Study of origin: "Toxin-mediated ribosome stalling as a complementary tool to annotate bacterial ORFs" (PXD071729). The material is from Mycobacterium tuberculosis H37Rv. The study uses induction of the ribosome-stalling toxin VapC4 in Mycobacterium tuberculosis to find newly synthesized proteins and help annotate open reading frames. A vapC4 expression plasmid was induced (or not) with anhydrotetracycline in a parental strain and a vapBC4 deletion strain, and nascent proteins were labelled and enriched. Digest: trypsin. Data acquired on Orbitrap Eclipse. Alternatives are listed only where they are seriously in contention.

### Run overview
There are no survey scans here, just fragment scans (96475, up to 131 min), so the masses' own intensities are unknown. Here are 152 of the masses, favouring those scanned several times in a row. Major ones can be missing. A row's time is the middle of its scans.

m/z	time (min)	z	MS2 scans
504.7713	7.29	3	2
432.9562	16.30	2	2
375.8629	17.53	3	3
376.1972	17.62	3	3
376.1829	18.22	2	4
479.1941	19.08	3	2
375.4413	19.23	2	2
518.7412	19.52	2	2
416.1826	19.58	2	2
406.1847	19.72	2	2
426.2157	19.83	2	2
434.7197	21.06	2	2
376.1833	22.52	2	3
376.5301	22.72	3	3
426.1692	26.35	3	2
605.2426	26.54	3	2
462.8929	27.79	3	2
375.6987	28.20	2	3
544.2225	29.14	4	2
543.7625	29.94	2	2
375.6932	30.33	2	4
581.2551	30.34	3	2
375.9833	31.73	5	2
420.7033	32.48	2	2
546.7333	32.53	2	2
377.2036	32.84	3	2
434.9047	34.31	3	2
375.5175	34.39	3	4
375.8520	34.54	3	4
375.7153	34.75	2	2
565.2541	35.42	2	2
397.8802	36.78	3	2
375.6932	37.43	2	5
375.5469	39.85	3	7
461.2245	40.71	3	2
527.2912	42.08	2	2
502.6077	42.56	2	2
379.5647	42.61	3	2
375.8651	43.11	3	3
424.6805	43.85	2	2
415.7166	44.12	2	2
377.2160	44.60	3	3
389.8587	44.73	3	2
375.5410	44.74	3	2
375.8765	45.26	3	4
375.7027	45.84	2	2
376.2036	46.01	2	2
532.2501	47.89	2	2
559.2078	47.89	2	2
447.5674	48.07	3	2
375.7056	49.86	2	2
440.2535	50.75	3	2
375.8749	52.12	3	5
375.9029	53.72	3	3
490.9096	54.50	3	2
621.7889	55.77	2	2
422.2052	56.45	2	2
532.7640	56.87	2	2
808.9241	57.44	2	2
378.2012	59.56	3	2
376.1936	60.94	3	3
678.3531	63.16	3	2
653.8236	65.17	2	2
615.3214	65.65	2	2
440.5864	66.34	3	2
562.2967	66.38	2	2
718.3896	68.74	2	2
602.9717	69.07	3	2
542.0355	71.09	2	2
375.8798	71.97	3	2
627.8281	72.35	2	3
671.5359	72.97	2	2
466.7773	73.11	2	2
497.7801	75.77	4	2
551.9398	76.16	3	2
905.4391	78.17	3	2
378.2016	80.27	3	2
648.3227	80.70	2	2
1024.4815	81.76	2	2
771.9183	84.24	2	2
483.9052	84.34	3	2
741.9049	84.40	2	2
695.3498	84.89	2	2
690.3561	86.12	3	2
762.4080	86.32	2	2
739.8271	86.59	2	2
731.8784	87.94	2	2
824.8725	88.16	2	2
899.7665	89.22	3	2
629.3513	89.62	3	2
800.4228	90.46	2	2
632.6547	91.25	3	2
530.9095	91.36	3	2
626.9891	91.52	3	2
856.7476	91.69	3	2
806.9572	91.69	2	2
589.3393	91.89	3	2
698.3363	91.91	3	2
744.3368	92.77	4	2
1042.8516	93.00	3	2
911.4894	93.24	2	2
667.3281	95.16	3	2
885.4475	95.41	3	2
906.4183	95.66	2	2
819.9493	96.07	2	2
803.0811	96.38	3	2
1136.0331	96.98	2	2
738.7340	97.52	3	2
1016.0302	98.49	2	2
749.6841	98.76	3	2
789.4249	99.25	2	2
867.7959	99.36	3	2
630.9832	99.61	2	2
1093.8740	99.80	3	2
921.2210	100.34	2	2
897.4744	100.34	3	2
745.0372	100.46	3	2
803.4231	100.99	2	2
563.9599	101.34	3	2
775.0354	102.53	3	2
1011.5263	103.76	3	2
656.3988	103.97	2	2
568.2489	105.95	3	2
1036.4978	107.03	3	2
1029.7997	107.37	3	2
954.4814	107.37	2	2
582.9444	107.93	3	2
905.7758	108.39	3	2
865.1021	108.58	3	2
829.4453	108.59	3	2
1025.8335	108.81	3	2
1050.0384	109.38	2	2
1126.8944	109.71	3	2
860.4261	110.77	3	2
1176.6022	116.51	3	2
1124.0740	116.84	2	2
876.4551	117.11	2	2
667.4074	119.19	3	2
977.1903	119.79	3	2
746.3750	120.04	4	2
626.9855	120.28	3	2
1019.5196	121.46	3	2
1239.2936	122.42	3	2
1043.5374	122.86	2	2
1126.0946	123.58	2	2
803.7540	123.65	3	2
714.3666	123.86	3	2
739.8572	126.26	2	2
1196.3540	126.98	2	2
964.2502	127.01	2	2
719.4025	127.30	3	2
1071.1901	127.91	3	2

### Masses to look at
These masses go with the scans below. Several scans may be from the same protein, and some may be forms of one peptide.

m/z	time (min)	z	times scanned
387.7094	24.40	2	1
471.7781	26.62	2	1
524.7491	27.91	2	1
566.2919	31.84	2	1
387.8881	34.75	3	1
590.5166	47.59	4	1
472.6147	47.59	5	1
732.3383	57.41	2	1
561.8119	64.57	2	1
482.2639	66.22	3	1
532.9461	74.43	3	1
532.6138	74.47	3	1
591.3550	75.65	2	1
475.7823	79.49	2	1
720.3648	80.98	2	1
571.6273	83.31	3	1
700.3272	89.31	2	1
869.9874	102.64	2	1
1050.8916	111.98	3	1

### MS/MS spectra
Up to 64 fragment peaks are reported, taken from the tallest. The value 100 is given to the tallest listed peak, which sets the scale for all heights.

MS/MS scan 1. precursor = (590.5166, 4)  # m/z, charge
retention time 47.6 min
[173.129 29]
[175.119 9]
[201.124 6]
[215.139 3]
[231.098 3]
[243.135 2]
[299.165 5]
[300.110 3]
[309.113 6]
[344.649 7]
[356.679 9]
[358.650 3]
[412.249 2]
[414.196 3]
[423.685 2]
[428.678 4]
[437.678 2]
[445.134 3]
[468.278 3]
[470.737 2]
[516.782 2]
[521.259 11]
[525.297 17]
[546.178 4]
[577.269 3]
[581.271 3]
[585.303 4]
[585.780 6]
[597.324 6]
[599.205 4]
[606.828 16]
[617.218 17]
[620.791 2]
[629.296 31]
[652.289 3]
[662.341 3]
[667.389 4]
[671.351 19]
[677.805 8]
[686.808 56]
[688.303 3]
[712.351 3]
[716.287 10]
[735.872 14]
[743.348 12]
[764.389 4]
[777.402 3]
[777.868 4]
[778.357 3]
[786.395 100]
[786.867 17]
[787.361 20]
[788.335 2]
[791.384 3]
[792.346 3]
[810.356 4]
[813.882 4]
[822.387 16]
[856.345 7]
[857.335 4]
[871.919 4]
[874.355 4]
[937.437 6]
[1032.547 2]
Plausible peptides:
* C[Carbamidomethyl]M[Oxidation]HTAVASIDSETLDDEHRR	very high
Protein: Group 2 truncated hemoglobin GlbO (glbO, P9WN23)
Annotation: internal SI-CO = 173.129; y1 = 175.119; internal SI = 201.124; internal TL = 215.139; internal ET = 231.098; y4(2+) = 299.165; b5-H2O(2+) = 300.110; b5(2+) = 309.113; y5(2+) = 356.679; b6(2+) = 358.650; y6(2+) = 414.196; b8-H2O(2+) = 428.678; b8(2+) = 437.678; b3 = 445.134; y3 = 468.278; y7(2+) = 470.737; y8(2+) = 521.259; b4 = 546.178; y9-NH3(2+) = 577.269; y9(2+) = 585.780; y4 = 597.324; b5-H2O = 599.205; b5 = 617.218; y10(2+) = 629.296; b6-CH4SO = 652.289; y11-H2O(2+) = 677.805; y11(2+) = 686.808; y5 = 712.351; b6 = 716.287; y12(2+) = 743.348; y13-H2O(2+) = 777.868; y13-NH3(2+) = 778.357; y13(2+) = 786.867; y13(2+)+i = 787.361; y6-NH3 = 810.356; y14-NH3(2+) = 813.882; y14(2+) = 822.387; b8-H2O = 856.345; y15(2+) = 871.919; b8 = 874.355

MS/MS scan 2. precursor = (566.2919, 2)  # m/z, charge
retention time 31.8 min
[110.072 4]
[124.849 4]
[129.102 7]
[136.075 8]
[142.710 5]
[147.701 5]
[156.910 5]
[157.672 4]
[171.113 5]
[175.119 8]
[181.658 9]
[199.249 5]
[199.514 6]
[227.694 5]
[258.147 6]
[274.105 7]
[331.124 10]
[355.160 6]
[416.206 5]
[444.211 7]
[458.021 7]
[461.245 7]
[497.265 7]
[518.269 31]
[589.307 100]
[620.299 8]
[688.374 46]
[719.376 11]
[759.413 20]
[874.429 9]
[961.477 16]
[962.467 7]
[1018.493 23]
Plausible peptides:
* LGSDAVAGSAQR	very high
Protein: ESX-2 secretion system protein EccE2 (eccE2, P9WJE7)
Annotation: b2 = 171.113; y1 = 175.119; b3 = 258.147; internal SDA = 274.105; internal GSDA = 331.124; b4-H2O = 355.160; b5 = 444.211; y4 = 461.245; y5 = 518.269; y6 = 589.307; y7 = 688.374; y8 = 759.413; y10 = 961.477; y11 = 1018.493

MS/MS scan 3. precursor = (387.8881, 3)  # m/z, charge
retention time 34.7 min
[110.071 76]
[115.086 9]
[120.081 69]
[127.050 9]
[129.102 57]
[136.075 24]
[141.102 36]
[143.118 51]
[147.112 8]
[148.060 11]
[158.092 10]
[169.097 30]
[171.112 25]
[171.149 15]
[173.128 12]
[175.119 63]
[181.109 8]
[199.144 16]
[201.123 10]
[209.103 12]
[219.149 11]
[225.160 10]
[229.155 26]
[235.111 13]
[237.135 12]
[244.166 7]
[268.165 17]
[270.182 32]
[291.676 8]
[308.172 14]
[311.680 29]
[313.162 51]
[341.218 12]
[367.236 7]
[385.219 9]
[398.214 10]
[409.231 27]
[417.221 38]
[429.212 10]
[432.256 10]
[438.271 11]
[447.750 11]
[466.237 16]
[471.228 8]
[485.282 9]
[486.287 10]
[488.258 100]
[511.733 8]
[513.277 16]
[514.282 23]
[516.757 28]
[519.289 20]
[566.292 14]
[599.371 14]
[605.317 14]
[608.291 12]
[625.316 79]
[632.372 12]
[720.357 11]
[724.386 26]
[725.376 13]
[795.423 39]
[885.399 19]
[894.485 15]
Plausible peptides:
* PAVVAVHAGNAR	very high
Protein: Diaminopimelate decarboxylase (lysA, P9WIU7)
Annotation: immonium H = 110.071; a2 = 141.102; internal AV-CO = 143.118; y1-NH3 = 158.092; b2 = 169.097; internal AV = 171.112; internal VV-CO = 171.149; y1 = 175.119; internal HA-CO = 181.109; internal VV = 199.144; internal HA = 209.103; internal VH = 237.135; b3 = 268.165; internal AVV = 270.182; internal AVH = 308.172; y6(2+) = 313.162; internal AVVA = 341.218; b4 = 367.236; y8(2+) = 398.214; y4 = 417.221; b5 = 438.271; y9(2+) = 447.750; y5-NH3 = 471.228; y5 = 488.258; y6-NH3 = 608.291; y6 = 625.316; y7 = 724.386; y8 = 795.423; y9 = 894.485

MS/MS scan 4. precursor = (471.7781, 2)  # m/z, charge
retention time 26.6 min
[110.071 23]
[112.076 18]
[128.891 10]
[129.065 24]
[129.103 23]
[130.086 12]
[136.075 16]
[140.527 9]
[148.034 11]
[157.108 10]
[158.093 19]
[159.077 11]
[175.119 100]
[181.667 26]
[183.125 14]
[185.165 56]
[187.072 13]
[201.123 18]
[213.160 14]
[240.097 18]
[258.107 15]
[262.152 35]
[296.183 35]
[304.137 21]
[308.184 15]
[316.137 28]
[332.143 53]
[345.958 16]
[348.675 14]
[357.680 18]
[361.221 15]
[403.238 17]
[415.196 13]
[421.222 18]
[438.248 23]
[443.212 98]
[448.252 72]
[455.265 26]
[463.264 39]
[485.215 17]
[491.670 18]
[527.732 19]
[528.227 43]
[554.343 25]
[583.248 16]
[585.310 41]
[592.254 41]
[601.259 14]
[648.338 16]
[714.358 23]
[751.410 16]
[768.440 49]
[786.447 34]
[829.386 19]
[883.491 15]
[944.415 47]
Plausible peptides:
* RAGAVVVDR	high
Protein: Uncharacterized HTH-type transcriptional regulator Rv0023 (Rv0023, P9WMI3)
Annotation: y1-H2O = 157.108; y1-NH3 = 158.093; y1 = 175.119; b5-NH3 = 438.248; parent-NH3(2+) = 463.264; b6 = 554.343; b8-NH3 = 751.410; b8 = 768.440; y8 = 786.447
Apparently also in the isolation window: IVEQDDEHSVSR, charge 3, m/z 471.89; its peaks: b2 = 213.160; y2 = 262.152; y3 = 361.221; y4 = 448.252; y5 = 585.310; y6 = 714.358; y7 = 829.386

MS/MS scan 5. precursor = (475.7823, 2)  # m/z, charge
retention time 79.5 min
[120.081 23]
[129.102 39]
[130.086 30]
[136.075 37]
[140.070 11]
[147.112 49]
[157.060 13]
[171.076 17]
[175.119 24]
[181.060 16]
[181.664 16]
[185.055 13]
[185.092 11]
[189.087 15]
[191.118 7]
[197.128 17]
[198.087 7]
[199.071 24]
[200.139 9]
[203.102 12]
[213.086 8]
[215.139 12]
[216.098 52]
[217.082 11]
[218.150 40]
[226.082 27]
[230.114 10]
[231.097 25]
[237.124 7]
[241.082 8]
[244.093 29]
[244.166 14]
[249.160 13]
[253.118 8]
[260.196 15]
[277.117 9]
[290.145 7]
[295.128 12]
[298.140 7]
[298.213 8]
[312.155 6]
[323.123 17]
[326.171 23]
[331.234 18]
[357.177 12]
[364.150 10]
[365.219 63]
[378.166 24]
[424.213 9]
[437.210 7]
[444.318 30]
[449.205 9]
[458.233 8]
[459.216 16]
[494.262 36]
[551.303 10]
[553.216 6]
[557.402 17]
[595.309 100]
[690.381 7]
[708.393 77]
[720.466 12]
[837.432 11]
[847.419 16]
Plausible peptides:
* ETYILALK	very high
Protein: Possible osmoprotectant (Glycine betaine/carnitine/choline/L-proline) binding lipoprotein ProX (proX, O69725)
Annotation: y1-H2O = 129.102; y1-NH3 = 130.086; immonium Y = 136.075; y1 = 147.112; a2 = 203.102; b2-H2O = 213.086; b2 = 231.097; y2 = 260.196; internal ILA = 298.213; y3 = 331.234; y4 = 444.318; y5 = 557.402; y6 = 720.466

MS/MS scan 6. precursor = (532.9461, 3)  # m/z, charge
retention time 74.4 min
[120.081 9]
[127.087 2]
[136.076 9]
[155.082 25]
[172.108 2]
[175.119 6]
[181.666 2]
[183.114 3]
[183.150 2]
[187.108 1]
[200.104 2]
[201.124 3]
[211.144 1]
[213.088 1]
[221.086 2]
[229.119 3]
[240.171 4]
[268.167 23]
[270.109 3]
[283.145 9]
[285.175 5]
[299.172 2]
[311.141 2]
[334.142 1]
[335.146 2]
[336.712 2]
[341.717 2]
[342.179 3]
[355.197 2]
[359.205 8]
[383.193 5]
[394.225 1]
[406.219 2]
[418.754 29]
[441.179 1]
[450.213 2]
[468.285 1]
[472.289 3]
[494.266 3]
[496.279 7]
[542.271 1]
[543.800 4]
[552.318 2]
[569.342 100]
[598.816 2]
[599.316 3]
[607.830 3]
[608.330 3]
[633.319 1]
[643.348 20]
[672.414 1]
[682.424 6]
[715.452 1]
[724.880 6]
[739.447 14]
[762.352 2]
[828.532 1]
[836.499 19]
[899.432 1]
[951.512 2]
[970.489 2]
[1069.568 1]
Plausible peptides:
* FYAQVAEDEVLRR with an M+1 precursor	very high
Protein: Group 2 truncated hemoglobin GlbO (glbO, P9WN23)
Annotation: immonium F = 120.081; immonium Y = 136.076; y1 = 175.119; a2 = 283.145; internal AQV = 299.172; b2 = 311.141; y5(2+) = 336.712; y6(2+) = 394.225; y8(2+) = 494.266; y9(2+) = 543.800; y10-NH3(2+) = 599.316; y10(2+) = 607.830; y10(2+)+i = 608.330; y11(2+) = 643.348; y5 = 672.414; y12(2+) = 724.880; y8-NH3 = 970.489; y9-NH3 = 1069.568

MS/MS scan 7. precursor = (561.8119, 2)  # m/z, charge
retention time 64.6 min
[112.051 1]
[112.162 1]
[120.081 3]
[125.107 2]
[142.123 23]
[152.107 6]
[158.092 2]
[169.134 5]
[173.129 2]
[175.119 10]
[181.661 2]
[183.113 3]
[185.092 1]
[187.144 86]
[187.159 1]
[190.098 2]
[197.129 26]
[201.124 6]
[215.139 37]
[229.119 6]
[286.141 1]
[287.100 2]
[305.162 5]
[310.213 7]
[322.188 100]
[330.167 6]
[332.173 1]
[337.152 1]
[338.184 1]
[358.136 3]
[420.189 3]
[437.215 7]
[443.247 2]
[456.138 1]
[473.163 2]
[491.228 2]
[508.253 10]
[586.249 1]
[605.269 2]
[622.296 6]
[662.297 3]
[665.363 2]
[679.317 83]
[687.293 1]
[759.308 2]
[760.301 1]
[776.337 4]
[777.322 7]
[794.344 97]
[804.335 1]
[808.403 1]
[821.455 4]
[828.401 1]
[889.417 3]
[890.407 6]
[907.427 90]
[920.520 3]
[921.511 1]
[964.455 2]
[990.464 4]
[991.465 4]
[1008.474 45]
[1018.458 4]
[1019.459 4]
Plausible peptides:
* TTVGVVEYVR	high
Protein: ESX-2 secretion system protein EccE2 (eccE2, P9WJE7)
Annotation: y1-NH3 = 158.092; y1 = 175.119; b2-H2O = 185.092; y5 = 665.363; y7 = 821.455; y8 = 920.520

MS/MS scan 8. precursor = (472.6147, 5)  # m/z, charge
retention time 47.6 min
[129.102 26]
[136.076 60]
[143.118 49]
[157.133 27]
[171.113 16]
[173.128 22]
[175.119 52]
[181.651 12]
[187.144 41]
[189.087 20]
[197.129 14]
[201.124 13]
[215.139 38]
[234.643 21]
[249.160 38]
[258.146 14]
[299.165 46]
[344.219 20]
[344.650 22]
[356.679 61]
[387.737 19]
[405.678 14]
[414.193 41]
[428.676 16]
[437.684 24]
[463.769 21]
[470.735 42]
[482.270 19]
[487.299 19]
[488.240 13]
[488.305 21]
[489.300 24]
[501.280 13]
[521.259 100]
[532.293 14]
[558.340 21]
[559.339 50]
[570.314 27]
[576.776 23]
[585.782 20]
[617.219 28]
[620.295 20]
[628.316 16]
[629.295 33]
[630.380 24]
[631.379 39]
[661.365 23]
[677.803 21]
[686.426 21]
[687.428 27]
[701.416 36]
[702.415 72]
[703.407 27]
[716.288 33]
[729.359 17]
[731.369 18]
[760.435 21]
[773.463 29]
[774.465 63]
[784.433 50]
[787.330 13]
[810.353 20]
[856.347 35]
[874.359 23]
Same neutral mass as scan 1, in a different charge state and at about the same time. The peaks in common include scan 1's y1, y4(2+), y5(2+), y6(2+), y7(2+), y8(2+), y9(2+) and y10(2+).
Plausible peptides:
* C[Carbamidomethyl]M[Oxidation]HTAVASIDSETLDDEHRR	very high
Protein: Group 2 truncated hemoglobin GlbO (glbO, P9WN23)
Annotation: y1 = 175.119; y3(2+) = 234.643; internal VAS = 258.146; y4(2+) = 299.165; y5(2+) = 356.679; y6-NH3(2+) = 405.678; y6(2+) = 414.193; b8-H2O(2+) = 428.676; b8(2+) = 437.684; y7(2+) = 470.735; y8(2+) = 521.259; y9-H2O(2+) = 576.776; y9(2+) = 585.782; b5 = 617.219; y10-H2O(2+) = 620.295; y10(2+) = 629.295; y11-H2O(2+) = 677.803; b6 = 716.288; b7 = 787.330; y6-NH3 = 810.353; b8-H2O = 856.347; b8 = 874.359

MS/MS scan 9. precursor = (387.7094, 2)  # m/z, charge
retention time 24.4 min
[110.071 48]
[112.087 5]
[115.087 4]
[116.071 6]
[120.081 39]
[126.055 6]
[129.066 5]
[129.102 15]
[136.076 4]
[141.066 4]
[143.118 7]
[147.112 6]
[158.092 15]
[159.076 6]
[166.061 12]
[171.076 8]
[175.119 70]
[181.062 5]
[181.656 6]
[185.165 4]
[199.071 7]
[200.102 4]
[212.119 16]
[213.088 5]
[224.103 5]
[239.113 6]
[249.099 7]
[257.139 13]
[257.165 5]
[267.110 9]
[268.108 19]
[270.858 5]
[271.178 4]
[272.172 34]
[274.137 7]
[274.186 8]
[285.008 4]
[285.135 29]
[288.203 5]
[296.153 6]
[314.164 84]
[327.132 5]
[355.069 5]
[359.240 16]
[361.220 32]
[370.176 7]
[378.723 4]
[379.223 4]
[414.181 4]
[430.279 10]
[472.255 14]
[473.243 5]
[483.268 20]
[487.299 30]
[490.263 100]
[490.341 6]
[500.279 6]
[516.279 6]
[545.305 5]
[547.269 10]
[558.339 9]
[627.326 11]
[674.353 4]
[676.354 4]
Plausible peptides:
* ESAGAAIR	very high
Protein: Uncharacterized HTH-type transcriptional regulator Rv0023 (Rv0023, P9WMI3)
Annotation: immonium R-NH3 = 112.087; y1-NH3 = 158.092; y1 = 175.119; b2-H2O = 199.071; y2-NH3 = 271.178; y2 = 288.203; b4-H2O = 327.132; y3 = 359.240; y4 = 430.279; y5 = 487.299; y6 = 558.339

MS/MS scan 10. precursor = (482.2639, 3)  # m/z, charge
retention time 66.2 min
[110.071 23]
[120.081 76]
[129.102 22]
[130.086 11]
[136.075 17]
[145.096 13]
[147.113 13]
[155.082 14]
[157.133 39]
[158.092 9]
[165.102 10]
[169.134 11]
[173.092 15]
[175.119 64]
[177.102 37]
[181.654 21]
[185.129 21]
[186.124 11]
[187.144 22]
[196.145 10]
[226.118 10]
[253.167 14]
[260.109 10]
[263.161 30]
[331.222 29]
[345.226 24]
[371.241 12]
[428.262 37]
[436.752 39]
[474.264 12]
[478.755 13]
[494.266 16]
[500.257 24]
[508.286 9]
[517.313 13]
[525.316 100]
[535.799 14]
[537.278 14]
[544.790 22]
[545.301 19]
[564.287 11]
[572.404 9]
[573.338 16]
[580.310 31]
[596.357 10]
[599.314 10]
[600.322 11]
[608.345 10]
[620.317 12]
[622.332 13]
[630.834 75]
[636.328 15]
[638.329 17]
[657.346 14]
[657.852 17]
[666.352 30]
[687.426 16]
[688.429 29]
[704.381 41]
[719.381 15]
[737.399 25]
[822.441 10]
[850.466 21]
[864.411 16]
Plausible peptides:
* LATATDLAELDRR	very high
Protein: ESX-2 secretion system protein EccE2 (eccE2, P9WJE7)
Annotation: a2 = 157.133; y1-NH3 = 158.092; y1 = 175.119; b2 = 185.129; y2 = 331.222; y7(2+) = 436.752; y8(2+) = 494.266; y9(2+) = 544.790; y10(2+) = 580.310; y11(2+) = 630.834; y12-H2O(2+) = 657.346; y12-H2O(2+)+i = 657.852; y12(2+) = 666.352
Apparently also in the isolation window: GSGVHVTVLAPGPVR, charge 3, m/z 482.61; its peaks: y3 = 371.241; y4 = 428.262; y5 = 525.316; b6 = 537.278; y6 = 596.357; b7 = 638.329; b8 = 737.399

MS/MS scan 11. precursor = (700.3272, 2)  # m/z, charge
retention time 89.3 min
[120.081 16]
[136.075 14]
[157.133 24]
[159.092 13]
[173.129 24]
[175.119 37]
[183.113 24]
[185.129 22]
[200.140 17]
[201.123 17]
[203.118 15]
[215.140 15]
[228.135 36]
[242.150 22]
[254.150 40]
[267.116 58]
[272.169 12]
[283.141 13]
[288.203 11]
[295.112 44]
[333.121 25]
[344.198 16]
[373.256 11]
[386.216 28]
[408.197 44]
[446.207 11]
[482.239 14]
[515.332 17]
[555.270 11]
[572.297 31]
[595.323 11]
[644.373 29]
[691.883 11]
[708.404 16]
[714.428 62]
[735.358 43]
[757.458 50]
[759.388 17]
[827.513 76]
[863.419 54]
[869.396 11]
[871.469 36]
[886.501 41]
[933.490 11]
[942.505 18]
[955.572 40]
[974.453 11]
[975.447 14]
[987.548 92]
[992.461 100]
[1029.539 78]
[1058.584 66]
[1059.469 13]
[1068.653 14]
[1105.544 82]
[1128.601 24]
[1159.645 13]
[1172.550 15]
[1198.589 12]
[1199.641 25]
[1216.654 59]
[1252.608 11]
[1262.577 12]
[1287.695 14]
Plausible peptides:
* M[Oxidation]FLEQYWGGPR	very high
Protein: Group 2 truncated hemoglobin GlbO (glbO, P9WN23)
Annotation: immonium F = 120.081; immonium Y = 136.075; immonium W = 159.092; y1 = 175.119; a2 = 267.116; y2 = 272.169; b2 = 295.112; b3-CH4SO = 344.198; y4 = 386.216; b3 = 408.197; y5-NH3 = 555.270; y5 = 572.297; y6 = 735.358; y7 = 863.419; y8-H2O = 974.453; y8 = 992.461; y9 = 1105.544; y10 = 1252.608

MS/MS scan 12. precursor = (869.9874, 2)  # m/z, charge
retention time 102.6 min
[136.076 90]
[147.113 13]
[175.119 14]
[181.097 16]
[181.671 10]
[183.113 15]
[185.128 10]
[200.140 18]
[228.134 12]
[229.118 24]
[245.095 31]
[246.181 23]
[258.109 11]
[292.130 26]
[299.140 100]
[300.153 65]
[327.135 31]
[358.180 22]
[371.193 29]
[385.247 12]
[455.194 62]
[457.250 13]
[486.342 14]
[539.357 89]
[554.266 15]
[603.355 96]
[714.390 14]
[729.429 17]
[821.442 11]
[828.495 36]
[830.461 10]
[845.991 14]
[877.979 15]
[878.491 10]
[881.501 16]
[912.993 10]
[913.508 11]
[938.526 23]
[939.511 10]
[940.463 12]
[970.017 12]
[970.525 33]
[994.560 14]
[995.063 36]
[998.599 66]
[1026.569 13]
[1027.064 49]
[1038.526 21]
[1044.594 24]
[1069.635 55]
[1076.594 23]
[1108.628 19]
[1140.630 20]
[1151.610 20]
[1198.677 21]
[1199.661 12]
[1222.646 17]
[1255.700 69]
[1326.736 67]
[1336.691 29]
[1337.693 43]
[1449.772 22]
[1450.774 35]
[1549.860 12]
Plausible peptides:
* LDAIAGEAGIVQDVLVR	very high
Protein: Diaminopimelate decarboxylase (lysA, P9WIU7)
Annotation: y1 = 175.119; b2 = 229.118; internal AGE = 258.109; b3 = 300.153; internal DAIA = 371.193; y4 = 486.342; y6 = 729.429; y7 = 828.495; y9 = 998.599; y10 = 1069.635; y11 = 1198.677; y12 = 1255.700; y13 = 1326.736

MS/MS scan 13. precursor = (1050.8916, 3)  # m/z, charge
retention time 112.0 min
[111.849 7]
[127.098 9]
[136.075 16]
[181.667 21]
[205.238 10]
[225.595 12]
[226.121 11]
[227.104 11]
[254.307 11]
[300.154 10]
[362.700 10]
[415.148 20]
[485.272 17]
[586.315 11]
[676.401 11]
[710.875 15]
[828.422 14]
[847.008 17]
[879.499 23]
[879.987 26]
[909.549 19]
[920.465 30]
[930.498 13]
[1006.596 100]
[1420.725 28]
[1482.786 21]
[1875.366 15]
Plausible peptides:
* TAQIATVDLGGGLGISYLPSDDPPPIAELAAK	low
Protein: Diaminopimelate decarboxylase (lysA, P9WIU7), if the peptide is right
Annotation: immonium Y = 136.075; internal PSDD = 415.148; b5 = 485.272; b6 = 586.315; y14(2+) = 710.875; y9 = 909.549; y10 = 1006.596; y14 = 1420.725

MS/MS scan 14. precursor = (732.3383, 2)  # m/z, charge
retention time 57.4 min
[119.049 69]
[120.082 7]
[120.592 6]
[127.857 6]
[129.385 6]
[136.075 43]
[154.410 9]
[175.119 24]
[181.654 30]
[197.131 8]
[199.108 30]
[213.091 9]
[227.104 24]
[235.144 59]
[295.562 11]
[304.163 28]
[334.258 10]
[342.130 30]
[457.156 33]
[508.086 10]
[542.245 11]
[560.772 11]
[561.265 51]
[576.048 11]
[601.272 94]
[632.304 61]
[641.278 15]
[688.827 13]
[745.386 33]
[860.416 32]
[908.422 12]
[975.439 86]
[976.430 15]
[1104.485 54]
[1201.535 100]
Plausible peptides:
* VYPEDDLAGAEER	very high
Protein: Group 2 truncated hemoglobin GlbO (glbO, P9WN23)
Annotation: immonium Y = 136.075; y1 = 175.119; internal PE-CO = 199.108; internal PE = 227.104; a2 = 235.144; y2 = 304.163; internal PED = 342.130; internal PEDD = 457.156; y5 = 561.265; y11(2+) = 601.272; y6 = 632.304; internal PEDDLA = 641.278; y7 = 745.386; y8 = 860.416; y9 = 975.439; y10 = 1104.485; y11 = 1201.535

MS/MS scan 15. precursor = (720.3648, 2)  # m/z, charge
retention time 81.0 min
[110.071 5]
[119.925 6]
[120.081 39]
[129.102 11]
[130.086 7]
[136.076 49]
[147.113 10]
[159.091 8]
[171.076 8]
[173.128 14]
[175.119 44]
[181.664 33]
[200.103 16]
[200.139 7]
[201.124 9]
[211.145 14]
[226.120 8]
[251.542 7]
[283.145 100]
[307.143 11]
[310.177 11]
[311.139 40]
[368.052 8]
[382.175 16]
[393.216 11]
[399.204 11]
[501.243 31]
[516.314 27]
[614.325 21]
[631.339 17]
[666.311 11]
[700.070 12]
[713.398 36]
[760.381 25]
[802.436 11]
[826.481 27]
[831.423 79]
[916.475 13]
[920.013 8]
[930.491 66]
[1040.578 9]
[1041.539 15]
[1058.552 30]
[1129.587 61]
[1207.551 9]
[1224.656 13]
Plausible peptides:
* FYAQVAEDEVLR	very high
Protein: Group 2 truncated hemoglobin GlbO (glbO, P9WN23)
Annotation: immonium F = 120.081; immonium Y = 136.076; y1 = 175.119; internal AQ = 200.103; a2 = 283.145; b2 = 311.139; b3 = 382.175; y4 = 516.314; y5 = 631.339; y6 = 760.381; y7 = 831.423; y8 = 930.491; y9 = 1058.552; y10 = 1129.587

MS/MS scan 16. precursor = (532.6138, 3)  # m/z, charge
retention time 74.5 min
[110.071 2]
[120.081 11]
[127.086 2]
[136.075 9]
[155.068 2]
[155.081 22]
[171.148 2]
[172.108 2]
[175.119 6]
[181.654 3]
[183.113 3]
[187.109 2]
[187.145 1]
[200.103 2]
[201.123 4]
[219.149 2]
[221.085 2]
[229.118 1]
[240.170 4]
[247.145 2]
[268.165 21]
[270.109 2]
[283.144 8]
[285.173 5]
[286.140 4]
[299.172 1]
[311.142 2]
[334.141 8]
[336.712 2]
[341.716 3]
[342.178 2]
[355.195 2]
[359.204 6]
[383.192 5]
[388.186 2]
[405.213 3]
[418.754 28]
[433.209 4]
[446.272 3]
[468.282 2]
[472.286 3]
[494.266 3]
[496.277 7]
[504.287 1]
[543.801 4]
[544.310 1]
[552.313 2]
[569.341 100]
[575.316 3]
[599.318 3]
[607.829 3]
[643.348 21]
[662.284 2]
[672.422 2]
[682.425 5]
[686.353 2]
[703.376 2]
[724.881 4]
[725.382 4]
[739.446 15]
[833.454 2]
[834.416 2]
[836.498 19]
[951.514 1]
Compared with scan 15, this peptide measures about 156.10 Da heavier. Recurring here: scan 15's b2 and y1. Moved by the same mass: scan 15's y4 to 672.422 (y5 here).
Plausible peptides:
* FYAQVAEDEVLRR	high
Protein: Group 2 truncated hemoglobin GlbO (glbO, P9WN23)
Annotation: immonium F = 120.081; immonium Y = 136.075; y1 = 175.119; a2 = 283.144; b2 = 311.142; y5(2+) = 336.712; y8(2+) = 494.266; y9(2+) = 543.801; y10-NH3(2+) = 599.318; y10(2+) = 607.829; y11(2+) = 643.348; y5 = 672.422; y12(2+) = 724.881; y12(2+)+i = 725.382
Apparently also in the isolation window: LDPGLPLPSR, charge 2, m/z 532.81; its peaks: b2 = 229.118; y3 = 359.204; b4 = 383.192; y4 = 472.286; b5 = 496.277; y5 = 569.341; y6 = 682.425; y7 = 739.446; y8 = 836.498

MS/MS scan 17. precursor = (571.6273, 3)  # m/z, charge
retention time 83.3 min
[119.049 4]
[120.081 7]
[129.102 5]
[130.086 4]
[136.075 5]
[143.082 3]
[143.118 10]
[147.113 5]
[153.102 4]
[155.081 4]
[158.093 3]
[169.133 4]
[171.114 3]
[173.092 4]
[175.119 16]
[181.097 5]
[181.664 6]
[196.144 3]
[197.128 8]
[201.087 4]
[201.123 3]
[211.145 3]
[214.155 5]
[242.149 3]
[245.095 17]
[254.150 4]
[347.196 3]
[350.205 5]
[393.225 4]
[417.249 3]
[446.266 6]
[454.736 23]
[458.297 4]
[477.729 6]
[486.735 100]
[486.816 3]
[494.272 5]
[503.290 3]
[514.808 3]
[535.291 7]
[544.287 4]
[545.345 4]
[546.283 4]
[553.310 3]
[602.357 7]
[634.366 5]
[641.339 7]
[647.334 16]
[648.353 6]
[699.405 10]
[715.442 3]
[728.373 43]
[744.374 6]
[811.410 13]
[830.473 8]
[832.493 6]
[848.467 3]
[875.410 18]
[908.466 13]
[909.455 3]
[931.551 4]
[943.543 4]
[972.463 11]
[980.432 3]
Plausible peptides:
* AGVGHIVVDSMTEIER	high
Protein: Diaminopimelate decarboxylase (lysA, P9WIU7)
Annotation: y1-NH3 = 158.093; y1 = 175.119; y3 = 417.249; b6 = 535.291; y4 = 546.283; b7 = 634.366; y5 = 647.334; b9 = 848.467; y8 = 980.432

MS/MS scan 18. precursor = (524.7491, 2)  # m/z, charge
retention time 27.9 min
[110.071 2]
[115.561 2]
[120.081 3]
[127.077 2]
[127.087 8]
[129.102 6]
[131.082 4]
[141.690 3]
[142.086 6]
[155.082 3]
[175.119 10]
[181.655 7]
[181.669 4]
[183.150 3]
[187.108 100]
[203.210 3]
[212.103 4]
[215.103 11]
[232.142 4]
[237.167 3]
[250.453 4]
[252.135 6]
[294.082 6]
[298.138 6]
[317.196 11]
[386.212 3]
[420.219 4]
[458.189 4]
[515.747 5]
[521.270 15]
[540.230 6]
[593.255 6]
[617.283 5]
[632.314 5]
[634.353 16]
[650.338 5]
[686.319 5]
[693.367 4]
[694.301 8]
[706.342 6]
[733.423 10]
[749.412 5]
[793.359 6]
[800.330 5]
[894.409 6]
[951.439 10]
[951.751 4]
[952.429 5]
Plausible peptides:
* PGTSLSESDR	very high
Protein: ESX-2 secretion system protein EccE2 (eccE2, P9WJE7)
Annotation: a2 = 127.087; b2 = 155.082; y1 = 175.119; parent-H2O(2+) = 515.747; y5 = 593.255; y6 = 706.342; y7 = 793.359; y8 = 894.409; y9 = 951.439

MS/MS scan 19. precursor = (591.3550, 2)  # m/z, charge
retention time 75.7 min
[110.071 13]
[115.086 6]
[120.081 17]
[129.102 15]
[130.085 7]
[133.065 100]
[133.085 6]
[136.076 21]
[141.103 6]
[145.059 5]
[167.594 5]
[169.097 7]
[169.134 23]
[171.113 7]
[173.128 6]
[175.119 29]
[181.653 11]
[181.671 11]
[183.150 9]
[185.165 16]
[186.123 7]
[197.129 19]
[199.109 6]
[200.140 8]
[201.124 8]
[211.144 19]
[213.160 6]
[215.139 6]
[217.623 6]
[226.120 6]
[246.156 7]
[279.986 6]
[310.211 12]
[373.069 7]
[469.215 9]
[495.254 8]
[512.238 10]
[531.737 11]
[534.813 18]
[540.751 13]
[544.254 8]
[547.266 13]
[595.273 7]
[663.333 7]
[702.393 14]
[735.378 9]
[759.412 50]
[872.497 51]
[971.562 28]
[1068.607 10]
Plausible peptides:
* LPVIGNTQALR	very high
Protein: ESX-2 secretion system protein EccE2 (eccE2, P9WJE7)
Annotation: y1 = 175.119; a2 = 183.150; b2 = 211.144; b3 = 310.211; y10(2+) = 534.813; y6 = 702.393; y7 = 759.412; y8 = 872.497; y9 = 971.562; y10 = 1068.607

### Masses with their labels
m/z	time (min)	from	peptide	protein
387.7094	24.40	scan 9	ESAGAAIR	Rv0023
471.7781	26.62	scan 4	RAGAVVVDR	Rv0023
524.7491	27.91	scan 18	PGTSLSESDR	eccE2
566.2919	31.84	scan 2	LGSDAVAGSAQR	eccE2
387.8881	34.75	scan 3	PAVVAVHAGNAR	lysA
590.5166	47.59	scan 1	C[Carbamidomethyl]M[Oxidation]HTAVASIDSETLDDEHRR	glbO
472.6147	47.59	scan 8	C[Carbamidomethyl]M[Oxidation]HTAVASIDSETLDDEHRR	glbO
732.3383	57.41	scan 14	VYPEDDLAGAEER	glbO
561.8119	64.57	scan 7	TTVGVVEYVR	eccE2
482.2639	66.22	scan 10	LATATDLAELDRR	eccE2
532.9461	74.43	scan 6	FYAQVAEDEVLRR with an M+1 precursor	glbO
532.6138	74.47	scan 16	FYAQVAEDEVLRR	glbO
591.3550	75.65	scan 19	LPVIGNTQALR	eccE2
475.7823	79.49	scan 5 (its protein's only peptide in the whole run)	ETYILALK	proX (rests on one peptide)
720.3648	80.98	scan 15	FYAQVAEDEVLR	glbO
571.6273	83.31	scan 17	AGVGHIVVDSMTEIER	lysA
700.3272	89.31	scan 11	M[Oxidation]FLEQYWGGPR	glbO
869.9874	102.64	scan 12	LDAIAGEAGIVQDVLVR	lysA
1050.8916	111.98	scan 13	TAQIATVDLGGGLGISYLPSDDPPPIAELAAK (uncertain)	lysA, if the peptide is right

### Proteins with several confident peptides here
- Scans 1, 6, 8, 11, 14, 15 and 16: 5 peptides of Group 2 truncated hemoglobin GlbO (glbO, P9WN23). These scans cover residues 22-47, 50-60 and 91-110 of its 128 residues.
- Scans 2, 7, 10, 18 and 19: 5 peptides of ESX-2 secretion system protein EccE2 (eccE2, P9WJE7). These scans cover residues 184-194, 223-247, 436-445 and 479-488 of its 537 residues.
- Scans 3, 12 and 17: 3 peptides of Diaminopimelate decarboxylase (lysA, P9WIU7). These scans cover residues 129-161 and 419-430 of its 447 residues. Scan 13 may belong here too.
- Scans 4 and 9: 2 peptides of Uncharacterized HTH-type transcriptional regulator Rv0023 (Rv0023, P9WMI3). These scans cover residues 4-11 and 93-101 of its 256 residues.